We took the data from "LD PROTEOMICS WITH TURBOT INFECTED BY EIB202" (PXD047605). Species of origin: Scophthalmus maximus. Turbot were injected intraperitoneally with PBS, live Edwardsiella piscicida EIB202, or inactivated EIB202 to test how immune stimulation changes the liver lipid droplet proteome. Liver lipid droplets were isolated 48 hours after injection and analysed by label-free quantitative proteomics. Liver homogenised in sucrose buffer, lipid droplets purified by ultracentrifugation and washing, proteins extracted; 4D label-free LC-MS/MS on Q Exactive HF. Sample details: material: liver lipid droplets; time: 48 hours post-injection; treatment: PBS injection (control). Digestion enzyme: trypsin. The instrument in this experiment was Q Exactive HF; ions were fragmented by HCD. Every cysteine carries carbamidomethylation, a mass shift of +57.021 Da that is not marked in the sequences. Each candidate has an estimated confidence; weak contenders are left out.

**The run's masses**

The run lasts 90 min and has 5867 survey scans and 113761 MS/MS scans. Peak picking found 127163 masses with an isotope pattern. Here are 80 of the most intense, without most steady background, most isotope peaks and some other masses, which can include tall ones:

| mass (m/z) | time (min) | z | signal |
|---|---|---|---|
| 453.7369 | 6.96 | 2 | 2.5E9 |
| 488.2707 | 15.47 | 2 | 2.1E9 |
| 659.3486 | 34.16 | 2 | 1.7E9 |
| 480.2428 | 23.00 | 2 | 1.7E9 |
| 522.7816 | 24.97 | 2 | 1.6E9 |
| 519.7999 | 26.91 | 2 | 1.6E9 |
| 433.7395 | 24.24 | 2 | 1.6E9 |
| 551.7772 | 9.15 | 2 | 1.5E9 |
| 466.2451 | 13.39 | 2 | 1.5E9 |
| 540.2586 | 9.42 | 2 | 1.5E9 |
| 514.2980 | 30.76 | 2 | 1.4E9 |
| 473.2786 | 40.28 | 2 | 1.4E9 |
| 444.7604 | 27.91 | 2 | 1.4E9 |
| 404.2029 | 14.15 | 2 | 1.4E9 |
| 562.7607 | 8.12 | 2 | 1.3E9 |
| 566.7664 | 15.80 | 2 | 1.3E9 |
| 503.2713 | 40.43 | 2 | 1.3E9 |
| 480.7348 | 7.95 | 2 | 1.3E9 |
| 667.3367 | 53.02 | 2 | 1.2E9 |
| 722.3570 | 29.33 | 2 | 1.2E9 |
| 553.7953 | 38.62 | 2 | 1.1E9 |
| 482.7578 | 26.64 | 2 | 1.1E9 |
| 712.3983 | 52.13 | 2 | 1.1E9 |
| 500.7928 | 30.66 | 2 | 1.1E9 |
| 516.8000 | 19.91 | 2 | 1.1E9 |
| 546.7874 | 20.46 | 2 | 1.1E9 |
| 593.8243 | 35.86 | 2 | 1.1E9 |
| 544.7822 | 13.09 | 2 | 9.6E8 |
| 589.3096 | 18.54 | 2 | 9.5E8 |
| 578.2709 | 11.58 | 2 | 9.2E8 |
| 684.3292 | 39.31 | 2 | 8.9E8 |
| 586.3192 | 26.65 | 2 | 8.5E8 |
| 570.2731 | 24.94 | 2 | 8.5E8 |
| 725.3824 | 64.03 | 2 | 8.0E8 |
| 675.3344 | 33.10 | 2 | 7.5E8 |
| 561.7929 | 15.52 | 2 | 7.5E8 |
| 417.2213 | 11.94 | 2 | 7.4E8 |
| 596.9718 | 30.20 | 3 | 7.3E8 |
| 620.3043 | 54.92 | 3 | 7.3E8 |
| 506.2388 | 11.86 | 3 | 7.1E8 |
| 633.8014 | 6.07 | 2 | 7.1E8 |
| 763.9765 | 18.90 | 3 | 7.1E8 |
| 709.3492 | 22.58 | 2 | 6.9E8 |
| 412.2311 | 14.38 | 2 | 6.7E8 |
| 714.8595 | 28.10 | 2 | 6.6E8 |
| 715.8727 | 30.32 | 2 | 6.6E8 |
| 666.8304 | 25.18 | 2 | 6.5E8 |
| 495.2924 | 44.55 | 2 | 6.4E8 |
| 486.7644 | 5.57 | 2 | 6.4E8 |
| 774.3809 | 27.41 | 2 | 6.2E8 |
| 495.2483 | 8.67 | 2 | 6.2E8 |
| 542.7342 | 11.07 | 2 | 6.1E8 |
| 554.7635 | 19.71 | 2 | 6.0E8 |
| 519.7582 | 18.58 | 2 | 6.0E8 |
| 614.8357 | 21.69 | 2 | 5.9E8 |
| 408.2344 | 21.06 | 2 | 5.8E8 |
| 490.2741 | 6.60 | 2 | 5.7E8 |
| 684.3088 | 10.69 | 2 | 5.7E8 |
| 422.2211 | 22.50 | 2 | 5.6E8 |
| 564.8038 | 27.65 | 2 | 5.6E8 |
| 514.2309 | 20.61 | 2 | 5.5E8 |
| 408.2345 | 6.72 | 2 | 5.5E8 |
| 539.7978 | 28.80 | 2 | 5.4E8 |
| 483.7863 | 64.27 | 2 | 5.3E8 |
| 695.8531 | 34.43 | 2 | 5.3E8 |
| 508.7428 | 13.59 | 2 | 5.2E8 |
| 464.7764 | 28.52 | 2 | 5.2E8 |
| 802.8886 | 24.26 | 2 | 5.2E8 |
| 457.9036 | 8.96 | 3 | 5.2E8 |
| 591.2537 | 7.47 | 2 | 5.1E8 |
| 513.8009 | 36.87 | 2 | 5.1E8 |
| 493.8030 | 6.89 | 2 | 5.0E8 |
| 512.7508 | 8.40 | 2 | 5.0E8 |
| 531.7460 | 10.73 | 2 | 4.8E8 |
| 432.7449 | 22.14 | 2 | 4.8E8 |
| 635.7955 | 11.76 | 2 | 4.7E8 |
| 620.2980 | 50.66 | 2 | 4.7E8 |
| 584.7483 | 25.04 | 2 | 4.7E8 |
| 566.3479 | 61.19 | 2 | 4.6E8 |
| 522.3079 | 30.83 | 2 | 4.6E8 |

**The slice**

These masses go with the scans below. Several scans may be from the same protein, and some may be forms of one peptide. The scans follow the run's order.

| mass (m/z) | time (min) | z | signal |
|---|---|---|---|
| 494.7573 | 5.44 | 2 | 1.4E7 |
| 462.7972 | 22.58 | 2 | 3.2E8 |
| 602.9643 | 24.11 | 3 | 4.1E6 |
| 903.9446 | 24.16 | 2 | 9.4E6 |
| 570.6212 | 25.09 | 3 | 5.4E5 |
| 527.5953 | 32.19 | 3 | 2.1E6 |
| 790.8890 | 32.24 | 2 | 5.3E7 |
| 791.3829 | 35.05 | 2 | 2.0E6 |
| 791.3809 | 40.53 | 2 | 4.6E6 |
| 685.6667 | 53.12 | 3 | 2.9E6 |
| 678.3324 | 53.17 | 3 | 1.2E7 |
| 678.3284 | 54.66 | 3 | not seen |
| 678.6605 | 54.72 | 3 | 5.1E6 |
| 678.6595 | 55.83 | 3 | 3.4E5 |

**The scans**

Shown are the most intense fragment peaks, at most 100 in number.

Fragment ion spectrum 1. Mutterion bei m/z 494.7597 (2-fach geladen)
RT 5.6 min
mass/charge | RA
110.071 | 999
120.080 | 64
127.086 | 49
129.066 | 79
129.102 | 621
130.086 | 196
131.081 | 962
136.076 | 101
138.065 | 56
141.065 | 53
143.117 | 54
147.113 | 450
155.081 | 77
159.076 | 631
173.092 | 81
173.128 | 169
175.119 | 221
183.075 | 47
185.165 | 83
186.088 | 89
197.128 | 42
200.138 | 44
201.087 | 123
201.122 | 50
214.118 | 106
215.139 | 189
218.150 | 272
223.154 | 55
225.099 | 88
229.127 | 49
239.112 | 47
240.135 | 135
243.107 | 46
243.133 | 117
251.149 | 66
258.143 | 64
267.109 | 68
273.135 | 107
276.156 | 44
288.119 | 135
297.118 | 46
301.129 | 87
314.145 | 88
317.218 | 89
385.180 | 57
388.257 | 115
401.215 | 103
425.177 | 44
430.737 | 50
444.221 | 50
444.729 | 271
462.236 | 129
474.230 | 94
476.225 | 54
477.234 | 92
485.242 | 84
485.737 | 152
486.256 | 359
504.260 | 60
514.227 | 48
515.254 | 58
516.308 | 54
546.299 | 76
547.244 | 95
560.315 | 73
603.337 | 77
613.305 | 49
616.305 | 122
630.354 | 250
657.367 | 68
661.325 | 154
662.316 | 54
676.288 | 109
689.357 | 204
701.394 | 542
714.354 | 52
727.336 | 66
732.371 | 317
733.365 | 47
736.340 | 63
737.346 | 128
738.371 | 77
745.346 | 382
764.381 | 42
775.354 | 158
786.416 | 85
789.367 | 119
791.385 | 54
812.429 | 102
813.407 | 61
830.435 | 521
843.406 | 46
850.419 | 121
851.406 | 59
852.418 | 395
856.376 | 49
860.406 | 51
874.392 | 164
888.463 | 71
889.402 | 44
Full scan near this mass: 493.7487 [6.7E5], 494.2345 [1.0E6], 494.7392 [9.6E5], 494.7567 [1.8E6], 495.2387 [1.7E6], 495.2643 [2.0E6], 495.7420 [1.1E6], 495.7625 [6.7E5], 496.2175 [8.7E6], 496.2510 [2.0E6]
Peaks accounted for: 129.10: y1-H2O, 130.09: y1-NH3, 131.08: a2, 141.07: b2-H2O, 147.11: y1, 159.08: b2, 200.14: y2-H2O, 201.12: y2-NH3, 218.15: y2, 288.12: b3, 314.15: int(ANQ), 317.22: y3, 385.18: int(ANQA), 388.26: y4, 516.31: y5, 630.35: y6, 701.39: y7, 812.43: y8-H2O, 813.41: y8-NH3, 830.44: y8
Sequences that fit: {"SAEANQAVAK": "99%"}

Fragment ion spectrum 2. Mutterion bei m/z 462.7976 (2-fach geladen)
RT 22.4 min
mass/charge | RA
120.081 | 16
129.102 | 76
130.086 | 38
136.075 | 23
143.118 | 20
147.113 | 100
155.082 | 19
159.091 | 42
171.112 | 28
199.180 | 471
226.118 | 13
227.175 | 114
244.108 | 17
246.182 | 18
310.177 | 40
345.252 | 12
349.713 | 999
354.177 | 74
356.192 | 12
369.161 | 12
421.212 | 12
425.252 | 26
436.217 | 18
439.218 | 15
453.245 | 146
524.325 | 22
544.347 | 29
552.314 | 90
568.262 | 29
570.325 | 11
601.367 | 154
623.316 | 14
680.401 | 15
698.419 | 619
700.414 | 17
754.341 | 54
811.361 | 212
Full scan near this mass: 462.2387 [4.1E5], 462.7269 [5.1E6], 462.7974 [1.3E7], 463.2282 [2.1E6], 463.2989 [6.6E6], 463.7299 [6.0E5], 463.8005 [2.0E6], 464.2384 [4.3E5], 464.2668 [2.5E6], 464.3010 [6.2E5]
Peaks accounted for: 129.10: y1-H2O, 130.09: y1-NH3, 147.11: y1, 155.08: int(PG), 199.18: a2, 226.12: int(PGA), 227.18: b2, 246.18: y2, 345.25: y3, 349.71: y7++, 354.18: int(PGAQ), 356.19: int(GAQV), 453.25: int(PGAQV), 544.35: y5, 552.31: int(PGAQVV), 601.37: y6, 698.42: y7
Sequences that fit: {"LIPGAQVVK": "99%"}
Likely interfering peptide: IGWEEYK/2 at m/z 462.73, with 171.11: b2, 310.18: y2, 439.22: y3, 568.26: y4, 754.34: y5, 811.36: y6

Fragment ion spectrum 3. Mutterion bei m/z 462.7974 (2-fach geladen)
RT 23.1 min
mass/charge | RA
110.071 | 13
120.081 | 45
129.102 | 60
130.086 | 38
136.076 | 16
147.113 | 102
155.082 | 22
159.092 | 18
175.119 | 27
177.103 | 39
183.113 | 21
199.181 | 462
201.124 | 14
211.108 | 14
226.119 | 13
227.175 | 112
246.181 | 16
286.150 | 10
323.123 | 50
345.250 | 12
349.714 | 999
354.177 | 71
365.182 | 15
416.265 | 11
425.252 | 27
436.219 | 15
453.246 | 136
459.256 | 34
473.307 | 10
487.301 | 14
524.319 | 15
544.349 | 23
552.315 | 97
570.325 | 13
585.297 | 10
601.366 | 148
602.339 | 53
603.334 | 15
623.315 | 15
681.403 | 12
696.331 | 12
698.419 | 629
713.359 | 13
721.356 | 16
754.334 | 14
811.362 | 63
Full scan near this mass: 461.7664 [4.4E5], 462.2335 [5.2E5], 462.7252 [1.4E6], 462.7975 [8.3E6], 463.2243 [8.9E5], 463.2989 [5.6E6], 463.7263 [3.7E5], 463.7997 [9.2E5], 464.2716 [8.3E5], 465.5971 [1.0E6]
Same precursor as scan 2. The peaks in common include scan 2's b2, y1, y2, y3, y5, y6, y7 and y7++.
Peaks accounted for: 129.10: y1-H2O, 130.09: y1-NH3, 147.11: y1, 155.08: int(PG), 199.18: a2, 226.12: int(PGA), 227.18: b2, 246.18: y2, 345.25: y3, 349.71: y7++, 354.18: int(PGAQ), 453.25: int(PGAQV), 473.31: y4, 544.35: y5, 552.32: int(PGAQVV), 601.37: y6, 698.42: y7
Sequences that fit: {"LIPGAQVVK": "99%"}

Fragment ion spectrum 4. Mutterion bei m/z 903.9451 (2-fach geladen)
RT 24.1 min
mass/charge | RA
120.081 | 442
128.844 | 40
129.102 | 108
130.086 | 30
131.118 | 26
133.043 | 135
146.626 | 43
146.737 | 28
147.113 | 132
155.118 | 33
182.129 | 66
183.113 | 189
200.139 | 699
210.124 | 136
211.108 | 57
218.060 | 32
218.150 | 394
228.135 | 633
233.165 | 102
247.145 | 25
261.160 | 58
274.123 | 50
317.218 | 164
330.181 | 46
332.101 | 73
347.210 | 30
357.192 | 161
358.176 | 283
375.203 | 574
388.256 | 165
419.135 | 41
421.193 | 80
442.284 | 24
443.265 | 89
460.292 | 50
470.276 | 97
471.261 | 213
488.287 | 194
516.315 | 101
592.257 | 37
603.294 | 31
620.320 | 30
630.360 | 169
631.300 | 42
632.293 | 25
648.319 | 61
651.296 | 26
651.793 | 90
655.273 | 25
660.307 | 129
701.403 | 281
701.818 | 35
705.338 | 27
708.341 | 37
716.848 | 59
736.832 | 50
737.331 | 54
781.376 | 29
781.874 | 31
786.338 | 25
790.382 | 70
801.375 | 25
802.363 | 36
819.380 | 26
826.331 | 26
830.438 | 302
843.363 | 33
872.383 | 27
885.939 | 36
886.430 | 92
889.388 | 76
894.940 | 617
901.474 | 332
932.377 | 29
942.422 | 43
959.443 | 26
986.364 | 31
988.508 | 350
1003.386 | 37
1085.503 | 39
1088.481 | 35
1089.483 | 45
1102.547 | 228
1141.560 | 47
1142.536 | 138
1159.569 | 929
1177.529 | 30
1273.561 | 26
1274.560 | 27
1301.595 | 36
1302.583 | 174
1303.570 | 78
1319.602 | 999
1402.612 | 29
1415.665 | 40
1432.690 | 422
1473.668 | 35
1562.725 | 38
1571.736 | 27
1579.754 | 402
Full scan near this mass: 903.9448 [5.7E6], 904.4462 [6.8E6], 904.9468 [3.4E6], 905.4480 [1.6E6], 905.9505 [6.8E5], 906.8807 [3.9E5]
Relative to scan 1, this peptide measures about 818.37 Da heavier. Recurring here: that scan's y1, y2, y3, y4, y5, y6 and y8.
Peaks accounted for: 120.08: imm. F, 129.10: y1-H2O, 130.09: y1-NH3, 133.04: imm. C(cam), 147.11: y1, 200.14: a2, 210.12: b2-H2O, 211.11: b2-NH3, 218.06: int(CG), 218.15: y2, 228.14: b2, 233.17: int(FL-CO), 247.15: int(VF), 261.16: int(FL), 274.12: int(LC), 317.22: y3, 332.10: int(CGN), 347.21: a3, 357.19: b3-H2O, 358.18: b3-NH3, 375.20: b3, 388.26: y4, 419.14: int(CGNS), 421.19: int(FLC), 460.29: a4, 470.28: b4-H2O, 471.26: b4-NH3, 488.29: b4, 516.32: y5, 620.32: a5, 630.36: y6, 648.32: b5, 651.30: y13-H2O++, 651.79: y13-NH3++, 660.31: y13++, 705.34: b6, 716.85: y14++, 781.38: y15-H2O++, 781.87: y15-NH3++, 790.38: y15++, 801.38: b7-H2O, 802.36: b7-NH3, 819.38: b7, 830.44: y8, 889.39: b8-NH3, 894.94: precursor-H2O++, 901.47: y9, 959.44: b9-H2O, 988.51: y10, 1088.48: b10-H2O, 1089.48: b10-H2O 13C, 1102.55: y11, 1141.56: y12-H2O, 1142.54: y12-NH3, 1159.57: y12, 1177.53: b11, 1273.56: b12-H2O, 1274.56: b12-NH3, 1301.60: y13-H2O, 1302.58: y13-NH3, 1319.60: y13, 1402.61: b13-NH3, 1415.67: y14-NH3, 1432.69: y14, 1562.73: y15-NH3, 1571.74: b15-H2O, 1579.75: y15
Sequences that fit: {"QVFLCGNSAEANQAVAK": "99%"}

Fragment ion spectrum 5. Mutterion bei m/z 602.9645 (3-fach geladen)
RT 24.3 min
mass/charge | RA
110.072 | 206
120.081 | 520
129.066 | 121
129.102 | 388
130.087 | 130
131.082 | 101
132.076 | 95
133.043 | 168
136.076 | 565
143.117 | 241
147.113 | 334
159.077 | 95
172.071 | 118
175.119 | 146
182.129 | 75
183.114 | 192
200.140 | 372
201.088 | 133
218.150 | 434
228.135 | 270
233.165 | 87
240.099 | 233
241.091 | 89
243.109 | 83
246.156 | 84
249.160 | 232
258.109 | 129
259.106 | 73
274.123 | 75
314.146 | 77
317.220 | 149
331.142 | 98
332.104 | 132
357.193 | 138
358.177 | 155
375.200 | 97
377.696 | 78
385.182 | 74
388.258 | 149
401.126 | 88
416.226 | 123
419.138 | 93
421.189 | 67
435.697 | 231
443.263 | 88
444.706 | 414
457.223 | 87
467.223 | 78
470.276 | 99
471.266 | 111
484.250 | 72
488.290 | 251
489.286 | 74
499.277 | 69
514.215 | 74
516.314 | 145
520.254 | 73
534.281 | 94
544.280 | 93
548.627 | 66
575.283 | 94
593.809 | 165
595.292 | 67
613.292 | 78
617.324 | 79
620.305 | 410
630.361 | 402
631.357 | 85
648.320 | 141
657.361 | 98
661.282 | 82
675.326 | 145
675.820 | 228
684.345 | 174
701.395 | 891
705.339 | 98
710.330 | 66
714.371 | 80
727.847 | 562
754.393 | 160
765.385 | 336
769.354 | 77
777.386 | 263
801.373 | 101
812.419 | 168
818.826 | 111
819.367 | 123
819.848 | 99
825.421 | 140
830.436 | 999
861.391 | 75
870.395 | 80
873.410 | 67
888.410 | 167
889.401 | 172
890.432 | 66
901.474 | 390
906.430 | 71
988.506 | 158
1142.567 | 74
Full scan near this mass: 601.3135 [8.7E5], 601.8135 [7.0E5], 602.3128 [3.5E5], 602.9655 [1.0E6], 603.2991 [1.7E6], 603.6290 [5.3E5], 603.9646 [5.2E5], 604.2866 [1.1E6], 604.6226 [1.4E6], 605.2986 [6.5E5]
Same neutral mass as scan 4, in a different charge state and at about the same time. Shared peaks include scan 4's y2, y3, y4, y5, y6, y8, y9 and y10.
Peaks accounted for: 120.08: imm. F, 129.10: y1-H2O, 130.09: y1-NH3, 131.08: int(SA-CO), 133.04: imm. C(cam), 147.11: y1, 159.08: int(SA), 172.07: int(GN), 200.14: a2, 201.09: int(AE), 218.15: y2, 228.14: b2, 241.09: int(GNS-H2O), 243.11: int(NQ), 259.11: int(GNS), 274.12: int(LC), 314.15: int(ANQ), 317.22: y3, 331.14: int(LCG), 332.10: int(CGN), 357.19: b3-H2O, 358.18: b3-NH3, 375.20: b3, 385.18: int(ANQA), 388.26: y4, 419.14: int(CGNS), 421.19: int(FLC), 470.28: b4-H2O, 471.27: b4-NH3, 488.29: b4, 516.31: y5, 630.36: y6, 648.32: b5, 701.40: y7, 705.34: b6, 801.37: b7-H2O, 812.42: y8-H2O, 830.44: y8, 888.41: b8-H2O, 901.47: y9, 988.51: y10
Sequences that fit: {"QVFLCGNSAEANQAVAK": "99%"}

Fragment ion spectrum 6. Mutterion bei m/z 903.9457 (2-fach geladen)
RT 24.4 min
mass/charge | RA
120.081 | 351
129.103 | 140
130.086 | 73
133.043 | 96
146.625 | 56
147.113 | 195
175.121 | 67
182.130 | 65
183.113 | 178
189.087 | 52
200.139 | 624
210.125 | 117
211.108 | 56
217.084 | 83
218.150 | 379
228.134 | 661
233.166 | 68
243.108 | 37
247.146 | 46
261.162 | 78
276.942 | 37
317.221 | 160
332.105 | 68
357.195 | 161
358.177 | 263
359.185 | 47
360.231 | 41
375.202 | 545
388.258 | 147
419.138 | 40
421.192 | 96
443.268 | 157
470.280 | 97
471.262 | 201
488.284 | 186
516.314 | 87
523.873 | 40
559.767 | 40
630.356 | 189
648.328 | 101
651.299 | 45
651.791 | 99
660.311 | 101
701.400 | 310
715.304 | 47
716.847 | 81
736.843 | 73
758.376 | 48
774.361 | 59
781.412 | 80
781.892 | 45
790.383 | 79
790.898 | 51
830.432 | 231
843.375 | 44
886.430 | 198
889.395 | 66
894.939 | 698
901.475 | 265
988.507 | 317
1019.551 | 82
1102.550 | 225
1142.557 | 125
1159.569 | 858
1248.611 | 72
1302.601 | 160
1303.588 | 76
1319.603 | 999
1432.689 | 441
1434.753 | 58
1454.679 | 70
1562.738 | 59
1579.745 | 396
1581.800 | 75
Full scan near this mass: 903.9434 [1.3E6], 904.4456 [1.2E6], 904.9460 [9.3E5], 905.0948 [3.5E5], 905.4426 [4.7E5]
Same precursor as scan 4 and at about the same time. Shared peaks include that scan's y11, y12, y13, y13++, y14, y14++, y15 and y15++.
Peaks accounted for: 120.08: imm. F, 129.10: y1-H2O, 130.09: y1-NH3, 133.04: imm. C(cam), 147.11: y1, 200.14: a2, 210.13: b2-H2O, 211.11: b2-NH3, 218.15: y2, 228.13: b2, 233.17: int(FL-CO), 243.11: int(NQ), 247.15: int(VF), 261.16: int(FL), 317.22: y3, 332.11: int(CGN), 357.20: b3-H2O, 358.18: b3-NH3, 360.23: int(VFL), 375.20: b3, 388.26: y4, 419.14: int(CGNS), 421.19: int(FLC), 470.28: b4-H2O, 471.26: b4-NH3, 488.28: b4, 516.31: y5, 630.36: y6, 651.30: y13-H2O++, 651.79: y13-NH3++, 660.31: y13++, 701.40: y7, 716.85: y14++, 790.38: y15++, 830.43: y8, 889.40: b8-NH3, 894.94: precursor-H2O++, 901.48: y9, 988.51: y10, 1102.55: y11, 1142.56: y12-NH3, 1159.57: y12, 1319.60: y13, 1432.69: y14, 1562.74: y15-NH3, 1579.75: y15
Sequences that fit: {"QVFLCGNSAEANQAVAK": "99%"}

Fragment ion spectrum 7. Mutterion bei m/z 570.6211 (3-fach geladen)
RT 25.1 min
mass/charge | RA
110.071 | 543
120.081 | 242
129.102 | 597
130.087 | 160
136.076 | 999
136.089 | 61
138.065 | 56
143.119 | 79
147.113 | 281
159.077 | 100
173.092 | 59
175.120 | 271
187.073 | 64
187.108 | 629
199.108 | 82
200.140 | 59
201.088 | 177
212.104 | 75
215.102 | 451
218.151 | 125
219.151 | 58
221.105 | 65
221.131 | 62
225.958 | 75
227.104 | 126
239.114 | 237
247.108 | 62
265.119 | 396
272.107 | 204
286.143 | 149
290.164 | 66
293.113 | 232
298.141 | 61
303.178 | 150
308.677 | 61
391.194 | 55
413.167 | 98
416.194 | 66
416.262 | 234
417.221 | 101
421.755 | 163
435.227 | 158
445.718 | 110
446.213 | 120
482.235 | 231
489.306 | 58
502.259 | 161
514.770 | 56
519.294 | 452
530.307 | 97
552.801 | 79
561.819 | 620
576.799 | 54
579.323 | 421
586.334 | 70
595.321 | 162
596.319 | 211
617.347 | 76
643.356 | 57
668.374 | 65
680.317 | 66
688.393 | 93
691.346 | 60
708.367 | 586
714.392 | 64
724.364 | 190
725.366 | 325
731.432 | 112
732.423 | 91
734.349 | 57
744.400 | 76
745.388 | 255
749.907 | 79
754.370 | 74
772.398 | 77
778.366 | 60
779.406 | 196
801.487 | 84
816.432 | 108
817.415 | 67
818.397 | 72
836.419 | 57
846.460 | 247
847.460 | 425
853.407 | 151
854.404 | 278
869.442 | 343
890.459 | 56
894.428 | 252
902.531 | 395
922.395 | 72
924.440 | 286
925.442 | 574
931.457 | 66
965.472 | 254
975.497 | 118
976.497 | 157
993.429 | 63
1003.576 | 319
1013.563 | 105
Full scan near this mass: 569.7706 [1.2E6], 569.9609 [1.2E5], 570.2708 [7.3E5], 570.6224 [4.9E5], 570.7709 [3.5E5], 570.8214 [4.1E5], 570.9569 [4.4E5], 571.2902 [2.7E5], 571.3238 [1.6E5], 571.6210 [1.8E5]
Peaks accounted for: 136.08: imm. Y, 175.12: y1, 290.16: y4++, 298.14: int(PEA), 303.18: y2, 308.68: b5++, 413.17: int(PEAN[Deamidated]), 416.26: y3, 502.26: b4-NH3, 519.29: b4, 579.32: y4, 691.35: y5-NH3, 708.37: y5, 745.39: b6, 779.41: y6, 816.43: b7, 894.43: y7, 931.46: b8, 965.47: y8
Sequences that fit: {"KNLYPEAN[Deamidated]AEYLQR": "99%"}

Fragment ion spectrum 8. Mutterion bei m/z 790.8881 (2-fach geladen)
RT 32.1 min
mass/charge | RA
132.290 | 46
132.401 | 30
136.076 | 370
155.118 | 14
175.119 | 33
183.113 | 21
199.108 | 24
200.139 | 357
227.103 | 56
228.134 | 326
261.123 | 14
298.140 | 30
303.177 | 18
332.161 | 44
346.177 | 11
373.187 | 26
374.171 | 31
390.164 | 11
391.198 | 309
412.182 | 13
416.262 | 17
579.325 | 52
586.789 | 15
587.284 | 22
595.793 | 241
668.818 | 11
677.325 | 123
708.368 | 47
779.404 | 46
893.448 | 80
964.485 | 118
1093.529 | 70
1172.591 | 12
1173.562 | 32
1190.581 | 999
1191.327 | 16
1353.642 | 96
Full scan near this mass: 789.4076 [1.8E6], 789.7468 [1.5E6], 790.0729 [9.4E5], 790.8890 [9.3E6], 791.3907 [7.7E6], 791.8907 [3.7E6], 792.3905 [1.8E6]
Relative to scan 7, the neutral mass is about 129.08 Da lighter. Shared peaks include that scan's y1, y2, y3, y4, y5 and y6.
Peaks accounted for: 136.08: imm. Y, 175.12: y1, 199.11: int(PE-CO), 200.14: a2, 227.10: int(PE), 228.13: b2, 261.12: int(YP), 298.14: int(PEA), 303.18: y2, 373.19: b3-H2O, 374.17: b3-NH3, 390.16: int(YPE), 391.20: b3, 412.18: int(PEAN), 416.26: y3, 579.33: y4, 586.79: y10-H2O++, 587.28: y10-NH3++, 595.79: y10++, 668.82: y11-NH3++, 677.33: y11++, 708.37: y5, 779.40: y6, 893.45: y7, 964.49: y8, 1093.53: y9, 1173.56: y10-NH3, 1190.58: y10, 1353.64: y11
Sequences that fit: {"NLYPEANAEYLQR": "99%"}

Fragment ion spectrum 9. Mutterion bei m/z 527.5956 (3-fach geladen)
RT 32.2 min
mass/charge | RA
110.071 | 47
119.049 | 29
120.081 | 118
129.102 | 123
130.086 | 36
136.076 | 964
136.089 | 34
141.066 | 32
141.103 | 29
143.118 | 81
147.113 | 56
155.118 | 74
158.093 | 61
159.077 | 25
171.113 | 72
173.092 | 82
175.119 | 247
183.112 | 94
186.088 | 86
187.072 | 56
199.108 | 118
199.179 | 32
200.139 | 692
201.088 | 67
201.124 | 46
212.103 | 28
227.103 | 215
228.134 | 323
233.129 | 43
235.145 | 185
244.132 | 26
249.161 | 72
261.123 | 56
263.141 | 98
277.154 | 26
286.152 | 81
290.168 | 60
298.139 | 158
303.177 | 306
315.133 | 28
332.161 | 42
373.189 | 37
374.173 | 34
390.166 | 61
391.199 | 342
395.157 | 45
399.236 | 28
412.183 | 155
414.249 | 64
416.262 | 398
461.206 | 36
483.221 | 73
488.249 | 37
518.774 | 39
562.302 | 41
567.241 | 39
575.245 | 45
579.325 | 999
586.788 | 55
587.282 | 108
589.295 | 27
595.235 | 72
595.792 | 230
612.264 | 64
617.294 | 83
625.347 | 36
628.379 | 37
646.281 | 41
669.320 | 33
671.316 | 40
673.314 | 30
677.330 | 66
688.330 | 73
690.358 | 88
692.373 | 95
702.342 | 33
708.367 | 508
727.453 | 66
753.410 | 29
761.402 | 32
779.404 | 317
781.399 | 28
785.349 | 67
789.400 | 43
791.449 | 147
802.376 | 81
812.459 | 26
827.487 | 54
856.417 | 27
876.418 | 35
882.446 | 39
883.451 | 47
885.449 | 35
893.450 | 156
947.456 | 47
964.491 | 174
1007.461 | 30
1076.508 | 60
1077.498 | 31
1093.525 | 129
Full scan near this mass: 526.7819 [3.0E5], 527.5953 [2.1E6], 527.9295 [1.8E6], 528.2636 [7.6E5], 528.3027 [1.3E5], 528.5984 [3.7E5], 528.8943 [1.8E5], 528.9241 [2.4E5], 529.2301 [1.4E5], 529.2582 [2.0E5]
The same neutral mass as scan 8, in a different charge state and at about the same time. Shared peaks include that scan's y4, y5, y6, y7, y8, y9, y10++ and y11++.
Peaks accounted for: 136.08: imm. Y, 158.09: y1-NH3, 173.09: int(EA-CO), 175.12: y1, 186.09: int(AN), 199.11: int(PE-CO), 200.14: a2, 201.09: int(EA), 227.10: int(PE), 228.13: b2, 233.13: int(YP-CO), 249.16: int(LY-CO), 261.12: int(YP), 277.15: int(LY), 286.15: y2-NH3, 290.17: y4++, 298.14: int(PEA), 303.18: y2, 315.13: int(EAN), 373.19: b3-H2O, 374.17: b3-NH3, 390.17: int(YPE), 391.20: b3, 399.24: y3-NH3, 412.18: int(PEAN), 416.26: y3, 461.21: int(YPEA), 483.22: int(PEANA), 488.25: b4, 562.30: y4-NH3, 579.33: y4, 586.79: y10-H2O++, 587.28: y10-NH3++, 589.30: a5, 595.79: y10++, 612.26: int(PEANAE), 617.29: b5, 677.33: y11++, 688.33: b6, 690.36: y5-H2O, 708.37: y5, 761.40: y6-H2O, 779.40: y6, 785.35: b7-NH3, 802.38: b7, 876.42: y7-NH3, 893.45: y7, 947.46: y8-NH3, 964.49: y8, 1076.51: y9-NH3, 1093.53: y9
Sequences that fit: {"NLYPEANAEYLQR": "99%"}

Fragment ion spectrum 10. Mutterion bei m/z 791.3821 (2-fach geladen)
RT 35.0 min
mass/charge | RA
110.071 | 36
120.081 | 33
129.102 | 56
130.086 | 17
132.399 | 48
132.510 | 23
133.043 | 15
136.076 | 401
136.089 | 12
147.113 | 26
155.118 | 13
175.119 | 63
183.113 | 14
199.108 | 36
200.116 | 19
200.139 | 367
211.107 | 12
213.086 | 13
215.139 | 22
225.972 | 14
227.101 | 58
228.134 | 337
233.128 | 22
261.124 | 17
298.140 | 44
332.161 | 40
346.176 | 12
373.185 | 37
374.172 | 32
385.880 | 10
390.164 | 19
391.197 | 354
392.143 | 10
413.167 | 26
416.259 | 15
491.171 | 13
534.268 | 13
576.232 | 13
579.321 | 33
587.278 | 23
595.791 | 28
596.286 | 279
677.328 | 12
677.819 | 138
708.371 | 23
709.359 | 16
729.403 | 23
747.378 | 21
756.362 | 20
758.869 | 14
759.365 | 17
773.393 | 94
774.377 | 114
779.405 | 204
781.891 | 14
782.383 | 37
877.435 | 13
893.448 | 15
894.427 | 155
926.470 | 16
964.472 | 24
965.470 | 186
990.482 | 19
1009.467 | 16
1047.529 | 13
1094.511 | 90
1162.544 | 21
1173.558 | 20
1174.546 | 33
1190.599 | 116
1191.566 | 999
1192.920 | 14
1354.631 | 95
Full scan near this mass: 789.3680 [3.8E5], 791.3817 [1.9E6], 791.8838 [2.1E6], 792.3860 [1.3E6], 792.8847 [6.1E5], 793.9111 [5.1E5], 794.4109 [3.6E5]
Against scan 9, the neutral mass is about 0.98 Da heavier. Shared peaks include that scan's b2, b3, y1, y3, y4, y5 and y6. Shifted by that mass, divided by the ion's charge: scan 9's y7 to 894.43, y8 to 965.47, y9 to 1094.51, y10++ to 596.29, y11++ to 677.82.
Peaks accounted for: 136.08: imm. Y, 175.12: y1, 199.11: int(PE-CO), 200.14: a2, 211.11: b2-NH3, 227.10: int(PE), 228.13: b2, 233.13: int(YP-CO), 261.12: int(YP), 298.14: int(PEA), 373.19: b3-H2O, 374.17: b3-NH3, 390.16: int(YPE), 391.20: b3, 413.17: int(PEAN[Deamidated]), 416.26: y3, 579.32: y4, 587.28: y10-H2O++, 596.29: y10++, 677.82: y11++, 708.37: y5, 779.41: y6, 782.38: precursor-H2O++, 894.43: y7, 965.47: y8, 1094.51: y9, 1173.56: y10-H2O, 1174.55: y10-NH3, 1191.57: y10, 1354.63: y11
Sequences that fit: {"NLYPEAN[Deamidated]AEYLQR": "99%"}

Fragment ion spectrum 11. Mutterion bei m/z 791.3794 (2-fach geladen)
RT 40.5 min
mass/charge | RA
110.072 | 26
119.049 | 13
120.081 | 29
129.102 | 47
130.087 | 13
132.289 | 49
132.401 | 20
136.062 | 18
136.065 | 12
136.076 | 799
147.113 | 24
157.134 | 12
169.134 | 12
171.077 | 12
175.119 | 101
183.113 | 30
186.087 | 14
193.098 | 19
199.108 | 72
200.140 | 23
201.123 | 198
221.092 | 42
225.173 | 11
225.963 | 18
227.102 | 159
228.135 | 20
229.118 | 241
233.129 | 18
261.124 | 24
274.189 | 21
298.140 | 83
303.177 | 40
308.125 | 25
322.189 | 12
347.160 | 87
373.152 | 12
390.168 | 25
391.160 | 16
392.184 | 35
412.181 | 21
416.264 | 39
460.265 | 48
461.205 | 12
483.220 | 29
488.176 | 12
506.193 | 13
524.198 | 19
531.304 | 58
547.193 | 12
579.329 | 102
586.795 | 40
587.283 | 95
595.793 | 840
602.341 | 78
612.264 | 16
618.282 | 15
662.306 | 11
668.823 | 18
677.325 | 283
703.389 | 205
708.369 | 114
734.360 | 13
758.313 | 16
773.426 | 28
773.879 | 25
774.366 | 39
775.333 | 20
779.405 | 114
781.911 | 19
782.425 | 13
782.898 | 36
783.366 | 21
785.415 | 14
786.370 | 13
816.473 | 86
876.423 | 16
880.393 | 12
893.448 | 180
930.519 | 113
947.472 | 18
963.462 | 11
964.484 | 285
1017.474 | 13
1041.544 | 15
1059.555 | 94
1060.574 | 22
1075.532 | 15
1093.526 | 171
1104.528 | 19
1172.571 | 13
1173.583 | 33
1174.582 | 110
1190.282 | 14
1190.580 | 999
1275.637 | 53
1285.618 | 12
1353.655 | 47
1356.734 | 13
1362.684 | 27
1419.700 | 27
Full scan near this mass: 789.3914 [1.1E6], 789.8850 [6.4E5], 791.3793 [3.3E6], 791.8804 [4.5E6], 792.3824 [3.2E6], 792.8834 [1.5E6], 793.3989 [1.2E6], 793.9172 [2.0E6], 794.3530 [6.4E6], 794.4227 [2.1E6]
Same precursor as scan 10, but 5 min later. A modification may sit on another residue here, which would move the fragments between the two sites. Recurring here: that scan's y1, y3, y4, y5 and y6.
Peaks accounted for: 136.08: imm. Y, 175.12: y1, 186.09: int(AN), 199.11: int(PE-CO), 201.12: a2, 227.10: int(PE), 229.12: b2, 233.13: int(YP-CO), 261.12: int(YP), 298.14: int(PEA), 303.18: y2, 390.17: int(YPE), 392.18: b3, 412.18: int(PEAN), 416.26: y3, 461.21: int(YPEA), 483.22: int(PEANA), 579.33: y4, 586.80: y10-H2O++, 587.28: y10-NH3++, 595.79: y10++, 612.26: int(PEANAE), 618.28: b5, 677.33: y11++, 708.37: y5, 779.41: y6, 876.42: y7-NH3, 893.45: y7, 964.48: y8, 1093.53: y9, 1172.57: y10-H2O, 1190.58: y10, 1353.66: y11
Sequences that fit: {"N[Deamidated]LYPEANAEYLQR": "95%"}

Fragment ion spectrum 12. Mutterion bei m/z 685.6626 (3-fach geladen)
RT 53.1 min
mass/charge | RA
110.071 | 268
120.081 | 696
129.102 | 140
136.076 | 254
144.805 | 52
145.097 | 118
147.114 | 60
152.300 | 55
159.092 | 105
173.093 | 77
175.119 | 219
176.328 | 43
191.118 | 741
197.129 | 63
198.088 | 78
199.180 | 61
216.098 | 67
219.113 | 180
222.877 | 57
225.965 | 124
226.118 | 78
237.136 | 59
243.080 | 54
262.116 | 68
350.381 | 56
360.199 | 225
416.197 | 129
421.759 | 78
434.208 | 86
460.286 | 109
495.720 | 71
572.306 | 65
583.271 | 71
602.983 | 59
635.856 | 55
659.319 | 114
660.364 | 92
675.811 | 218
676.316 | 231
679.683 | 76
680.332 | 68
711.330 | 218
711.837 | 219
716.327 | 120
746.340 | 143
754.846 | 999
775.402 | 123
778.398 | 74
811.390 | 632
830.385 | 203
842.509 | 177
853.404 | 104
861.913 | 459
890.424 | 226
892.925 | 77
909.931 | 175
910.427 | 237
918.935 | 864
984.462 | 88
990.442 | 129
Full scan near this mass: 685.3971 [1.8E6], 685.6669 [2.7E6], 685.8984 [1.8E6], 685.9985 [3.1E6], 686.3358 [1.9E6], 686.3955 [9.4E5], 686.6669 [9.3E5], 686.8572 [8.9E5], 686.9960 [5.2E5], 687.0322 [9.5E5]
Peaks accounted for: no assignments
Sequences that fit: no confident match

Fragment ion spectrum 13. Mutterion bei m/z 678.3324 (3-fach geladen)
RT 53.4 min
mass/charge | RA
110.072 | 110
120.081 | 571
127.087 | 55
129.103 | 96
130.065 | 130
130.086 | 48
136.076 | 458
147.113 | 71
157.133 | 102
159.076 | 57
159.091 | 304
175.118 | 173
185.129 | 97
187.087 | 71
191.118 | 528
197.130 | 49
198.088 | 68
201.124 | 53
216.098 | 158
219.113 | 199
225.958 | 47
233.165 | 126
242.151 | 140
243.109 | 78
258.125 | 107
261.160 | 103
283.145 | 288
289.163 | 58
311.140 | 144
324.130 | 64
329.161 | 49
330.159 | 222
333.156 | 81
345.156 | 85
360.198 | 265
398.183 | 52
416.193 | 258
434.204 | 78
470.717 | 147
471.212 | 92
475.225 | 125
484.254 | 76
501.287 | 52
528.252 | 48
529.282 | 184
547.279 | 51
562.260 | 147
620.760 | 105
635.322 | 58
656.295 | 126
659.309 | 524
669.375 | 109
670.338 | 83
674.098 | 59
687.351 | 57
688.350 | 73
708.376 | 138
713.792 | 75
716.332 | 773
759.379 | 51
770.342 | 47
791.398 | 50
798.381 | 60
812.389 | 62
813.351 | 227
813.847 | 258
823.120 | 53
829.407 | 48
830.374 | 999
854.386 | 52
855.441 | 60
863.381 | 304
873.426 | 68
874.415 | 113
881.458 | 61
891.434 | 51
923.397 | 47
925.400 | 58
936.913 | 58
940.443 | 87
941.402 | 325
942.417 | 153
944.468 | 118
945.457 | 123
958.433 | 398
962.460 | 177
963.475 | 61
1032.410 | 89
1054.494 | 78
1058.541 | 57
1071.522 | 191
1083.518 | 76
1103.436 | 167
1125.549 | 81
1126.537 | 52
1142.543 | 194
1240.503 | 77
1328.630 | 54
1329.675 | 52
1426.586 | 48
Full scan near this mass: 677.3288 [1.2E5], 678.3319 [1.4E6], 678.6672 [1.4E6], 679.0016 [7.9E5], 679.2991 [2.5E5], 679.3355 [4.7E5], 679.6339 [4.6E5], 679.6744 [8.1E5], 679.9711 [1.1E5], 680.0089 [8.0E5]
Peaks accounted for: 120.08: imm. F, 157.13: int(AL-CO), 159.08: int(SA), 159.09: imm. W, 175.12: y1, 185.13: int(AL), 191.12: a2, 198.09: int(NT-H2O), 201.12: int(LS), 216.10: int(NT), 219.11: b2, 242.15: int(LQ), 243.11: int(QN), 258.13: int(AW), 289.16: y2, 329.16: int(AWA), 330.16: y6++, 333.16: b3, 345.16: int(SAW), 360.20: y3, 416.19: b4-H2O, 434.20: b4, 470.72: y9-H2O++, 471.21: y9-NH3++, 475.23: y4, 529.28: b5-H2O, 547.28: b5, 562.26: y5, 659.31: y6, 687.35: b7-H2O, 716.33: y7, 791.40: y15-H2O++, 813.35: y8-NH3, 830.37: y8, 873.43: b8-H2O, 874.42: b8-NH3, 891.43: b8, 941.40: y9-NH3, 944.47: b9-H2O, 945.46: b9-NH3, 958.43: y9, 962.46: b9, 1054.49: y10-NH3, 1058.54: b10-NH3, 1071.52: y10, 1142.54: y11, 1328.63: y12
Sequences that fit: {"AFNTLSAWALQNGPSDANR": "99%"}

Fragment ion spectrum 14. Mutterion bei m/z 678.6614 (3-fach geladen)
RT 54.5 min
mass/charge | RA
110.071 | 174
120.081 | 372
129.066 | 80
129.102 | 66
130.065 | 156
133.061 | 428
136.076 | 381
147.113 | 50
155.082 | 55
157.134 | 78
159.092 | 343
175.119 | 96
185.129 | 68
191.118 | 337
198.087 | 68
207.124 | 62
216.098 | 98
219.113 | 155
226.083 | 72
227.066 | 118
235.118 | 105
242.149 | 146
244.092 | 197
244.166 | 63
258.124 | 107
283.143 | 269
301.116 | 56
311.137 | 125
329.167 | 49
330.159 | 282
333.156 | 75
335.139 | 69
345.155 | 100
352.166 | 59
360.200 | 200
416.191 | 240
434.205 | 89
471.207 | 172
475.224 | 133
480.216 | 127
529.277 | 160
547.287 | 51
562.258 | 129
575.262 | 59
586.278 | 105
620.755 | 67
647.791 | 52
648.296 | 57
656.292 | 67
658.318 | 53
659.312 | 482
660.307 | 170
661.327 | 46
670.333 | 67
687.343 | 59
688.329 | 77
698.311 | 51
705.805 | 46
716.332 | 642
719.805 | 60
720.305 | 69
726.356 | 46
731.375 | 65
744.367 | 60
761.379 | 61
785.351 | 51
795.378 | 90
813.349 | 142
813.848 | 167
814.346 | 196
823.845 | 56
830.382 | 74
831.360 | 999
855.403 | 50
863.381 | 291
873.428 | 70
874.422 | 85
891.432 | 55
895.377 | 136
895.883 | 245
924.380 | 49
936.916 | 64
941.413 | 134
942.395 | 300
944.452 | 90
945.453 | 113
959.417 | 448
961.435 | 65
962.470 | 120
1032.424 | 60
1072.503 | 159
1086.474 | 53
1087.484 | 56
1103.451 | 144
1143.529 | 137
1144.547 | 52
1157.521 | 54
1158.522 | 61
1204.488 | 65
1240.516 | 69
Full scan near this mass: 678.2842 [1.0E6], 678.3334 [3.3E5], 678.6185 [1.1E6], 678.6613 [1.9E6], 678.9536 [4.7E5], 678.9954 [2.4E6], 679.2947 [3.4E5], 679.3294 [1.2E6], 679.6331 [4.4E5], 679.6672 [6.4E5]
Against scan 13, this peptide measures about 0.99 Da heavier. Recurring here: scan 13's b9, y1, y3, y4, y5, y6, y6++ and y7. Shifted by that mass: that scan's y8 to 831.36, y9 to 959.42, y10 to 1072.50, y11 to 1143.53.
Peaks accounted for: 120.08: imm. F, 155.08: int(GP), 157.13: int(AL-CO), 159.09: imm. W, 175.12: y1, 185.13: int(AL), 191.12: a2, 198.09: int(NT-H2O), 216.10: int(NT), 219.11: b2, 242.15: int(LQ), 244.09: int(QN[Deamidated]), 258.12: int(AW), 301.12: int(QN[Deamidated]G), 330.16: y6++, 333.16: b3, 345.16: int(SAW), 360.20: y3, 416.19: int(SAWA), 434.21: b4, 471.21: y9-H2O++, 475.22: y4, 480.22: y9++, 529.28: b5-H2O, 547.29: b5, 562.26: y5, 659.31: y6, 687.34: b7-H2O, 688.33: b7-NH3, 716.33: y7, 813.35: y8-H2O, 831.36: y8, 873.43: b8-H2O, 891.43: b8, 941.41: y9-H2O, 942.40: y9-NH3, 945.45: b9-NH3, 959.42: y9, 962.47: b9, 1072.50: y10, 1143.53: y11
Sequences that fit: {"AFNTLSAWALQN[Deamidated]GPSDANR": "98%"}

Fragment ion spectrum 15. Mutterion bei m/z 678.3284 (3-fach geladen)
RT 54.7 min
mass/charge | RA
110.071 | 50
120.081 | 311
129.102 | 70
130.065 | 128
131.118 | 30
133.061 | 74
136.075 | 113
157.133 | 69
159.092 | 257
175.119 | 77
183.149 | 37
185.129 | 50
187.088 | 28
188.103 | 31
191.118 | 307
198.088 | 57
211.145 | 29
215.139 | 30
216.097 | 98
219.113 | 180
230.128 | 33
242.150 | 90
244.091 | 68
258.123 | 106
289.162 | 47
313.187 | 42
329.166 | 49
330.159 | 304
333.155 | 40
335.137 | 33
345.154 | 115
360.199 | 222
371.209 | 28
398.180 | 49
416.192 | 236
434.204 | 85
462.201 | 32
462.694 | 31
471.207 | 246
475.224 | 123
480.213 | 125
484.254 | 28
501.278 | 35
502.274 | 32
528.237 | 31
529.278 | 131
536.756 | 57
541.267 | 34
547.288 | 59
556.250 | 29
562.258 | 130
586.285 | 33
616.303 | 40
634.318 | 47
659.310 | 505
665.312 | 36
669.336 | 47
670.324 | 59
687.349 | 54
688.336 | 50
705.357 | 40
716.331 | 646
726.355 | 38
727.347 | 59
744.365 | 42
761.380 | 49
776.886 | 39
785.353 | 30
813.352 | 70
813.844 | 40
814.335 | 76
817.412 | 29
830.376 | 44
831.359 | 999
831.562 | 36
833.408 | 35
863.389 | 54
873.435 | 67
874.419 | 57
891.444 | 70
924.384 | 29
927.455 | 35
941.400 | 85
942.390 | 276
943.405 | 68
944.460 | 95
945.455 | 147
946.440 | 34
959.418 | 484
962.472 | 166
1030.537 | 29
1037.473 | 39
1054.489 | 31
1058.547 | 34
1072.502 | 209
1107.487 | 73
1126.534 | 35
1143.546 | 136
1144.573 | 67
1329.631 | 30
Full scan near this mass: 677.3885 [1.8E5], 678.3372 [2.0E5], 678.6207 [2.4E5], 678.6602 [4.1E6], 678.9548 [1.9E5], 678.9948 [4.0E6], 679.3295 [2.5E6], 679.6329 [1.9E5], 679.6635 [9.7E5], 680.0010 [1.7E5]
The same precursor as scan 13. Shared peaks include scan 13's y2, y3, y4, y5, y6, y6++, y7 and y8.
Peaks accounted for: 120.08: imm. F, 157.13: int(AL-CO), 159.09: imm. W, 175.12: y1, 185.13: int(AL), 188.10: int(NT-CO), 191.12: a2, 198.09: int(NT-H2O), 215.14: int(TL), 216.10: int(NT), 219.11: b2, 230.13: int(AW-CO), 242.15: int(LQ), 258.12: int(AW), 289.16: y2, 313.19: int(ALQ), 330.16: y6++, 333.16: b3, 345.15: int(SAW), 360.20: y3, 371.21: int(WAL), 416.19: b4-H2O, 434.20: b4, 471.21: y9-NH3++, 475.22: y4, 529.28: b5-H2O, 547.29: b5, 562.26: y5, 616.30: b6-H2O, 634.32: b6, 659.31: y6, 687.35: b7-H2O, 688.34: b7-NH3, 705.36: b7, 716.33: y7, 813.35: y8-NH3, 830.38: y8, 891.44: b8, 941.40: y9-NH3, 944.46: b9-H2O, 945.46: b9-NH3, 962.47: b9, 1054.49: y10-NH3
Sequences that fit: {"AFNTLSAWALQNGPSDANR": "90%"}

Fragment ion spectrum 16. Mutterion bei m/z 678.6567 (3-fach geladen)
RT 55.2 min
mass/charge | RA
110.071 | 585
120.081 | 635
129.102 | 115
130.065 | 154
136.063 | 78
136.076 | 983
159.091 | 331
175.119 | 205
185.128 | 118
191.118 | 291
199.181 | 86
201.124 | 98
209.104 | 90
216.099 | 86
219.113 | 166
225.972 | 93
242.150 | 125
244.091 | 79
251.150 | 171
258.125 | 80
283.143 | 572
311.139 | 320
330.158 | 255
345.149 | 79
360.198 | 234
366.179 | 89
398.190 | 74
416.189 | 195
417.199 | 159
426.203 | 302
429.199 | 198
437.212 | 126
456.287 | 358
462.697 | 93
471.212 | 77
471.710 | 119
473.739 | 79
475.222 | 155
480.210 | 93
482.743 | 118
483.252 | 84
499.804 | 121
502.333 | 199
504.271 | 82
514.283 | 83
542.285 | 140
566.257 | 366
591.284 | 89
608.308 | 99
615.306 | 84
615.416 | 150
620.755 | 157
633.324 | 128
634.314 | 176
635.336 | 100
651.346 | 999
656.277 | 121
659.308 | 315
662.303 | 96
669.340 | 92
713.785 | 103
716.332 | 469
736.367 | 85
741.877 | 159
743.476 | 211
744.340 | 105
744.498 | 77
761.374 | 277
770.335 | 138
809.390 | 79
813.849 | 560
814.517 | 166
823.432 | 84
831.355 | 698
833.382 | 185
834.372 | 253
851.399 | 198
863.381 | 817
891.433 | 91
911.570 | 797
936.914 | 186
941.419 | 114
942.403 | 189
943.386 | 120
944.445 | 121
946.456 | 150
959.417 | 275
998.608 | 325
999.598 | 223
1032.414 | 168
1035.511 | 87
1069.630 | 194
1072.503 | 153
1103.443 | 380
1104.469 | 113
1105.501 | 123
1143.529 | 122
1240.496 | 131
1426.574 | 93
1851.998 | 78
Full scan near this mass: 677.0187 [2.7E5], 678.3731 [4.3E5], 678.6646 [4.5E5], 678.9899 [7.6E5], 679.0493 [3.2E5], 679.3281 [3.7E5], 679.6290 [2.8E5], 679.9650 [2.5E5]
Same precursor as scan 14. Recurring here: that scan's y6, y6++, y7, y8, y9, y9++, y10 and y11.
Peaks accounted for: 120.08: imm. F, 159.09: imm. W, 175.12: y1, 191.12: a2, 219.11: b2, 330.16: y6++, 360.20: y3, 416.19: y8++, 471.21: y9-H2O++, 475.22: y4, 480.21: y9++, 634.31: b6, 659.31: y6, 716.33: y7, 744.34: y14++, 831.36: y8, 851.40: y16++, 891.43: b8, 941.42: y9-H2O, 942.40: y9-NH3, 944.45: b9-H2O, 959.42: y9, 1072.50: y10, 1143.53: y11
Sequences that fit: {"AFNTLSAWALQN[Deamidated]GPSDANR": "90%"}

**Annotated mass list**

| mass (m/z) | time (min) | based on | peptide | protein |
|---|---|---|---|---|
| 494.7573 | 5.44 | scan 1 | SAEANQAVAK | Putative metalloreductase STEAP4 (A0A2U9AYC5) |
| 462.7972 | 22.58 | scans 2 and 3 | LIPGAQVVK | Putative metalloreductase STEAP4 (A0A2U9AYC5) |
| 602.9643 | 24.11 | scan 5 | QVFLCGNSAEANQAVAK | Putative metalloreductase STEAP4 (A0A2U9AYC5) |
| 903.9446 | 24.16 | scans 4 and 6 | QVFLCGNSAEANQAVAK | Putative metalloreductase STEAP4 (A0A2U9AYC5) |
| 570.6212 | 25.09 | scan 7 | KNLYPEAN[Deamidated]AEYLQR | Putative metalloreductase STEAP4 (A0A2U9AYC5) |
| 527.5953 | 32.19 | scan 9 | NLYPEANAEYLQR | Putative metalloreductase STEAP4 (A0A2U9AYC5) |
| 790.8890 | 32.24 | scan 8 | NLYPEANAEYLQR | Putative metalloreductase STEAP4 (A0A2U9AYC5) |
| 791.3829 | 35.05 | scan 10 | NLYPEAN[Deamidated]AEYLQR | Putative metalloreductase STEAP4 (A0A2U9AYC5) |
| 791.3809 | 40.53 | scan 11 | N[Deamidated]LYPEANAEYLQR | Putative metalloreductase STEAP4 (A0A2U9AYC5) |
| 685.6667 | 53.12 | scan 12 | unassigned | - |
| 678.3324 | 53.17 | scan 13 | AFNTLSAWALQNGPSDANR | Putative metalloreductase STEAP4 (A0A2U9AYC5) |
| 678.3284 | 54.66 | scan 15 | AFNTLSAWALQNGPSDANR | Putative metalloreductase STEAP4 (A0A2U9AYC5) |
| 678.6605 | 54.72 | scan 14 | AFNTLSAWALQN[Deamidated]GPSDANR | Putative metalloreductase STEAP4 (A0A2U9AYC5) |
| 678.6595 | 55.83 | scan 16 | AFNTLSAWALQN[Deamidated]GPSDANR | Putative metalloreductase STEAP4 (A0A2U9AYC5) |

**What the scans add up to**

- Scans 1, 2, 3, 4, 5, 6, 7, 8, 9, 10, 11, 13, 14, 15 and 16: 6 peptides of Putative metalloreductase STEAP4 (SMAX5B_011760, A0A2U9AYC5). These scans cover residues 138-196 of its 496 residues.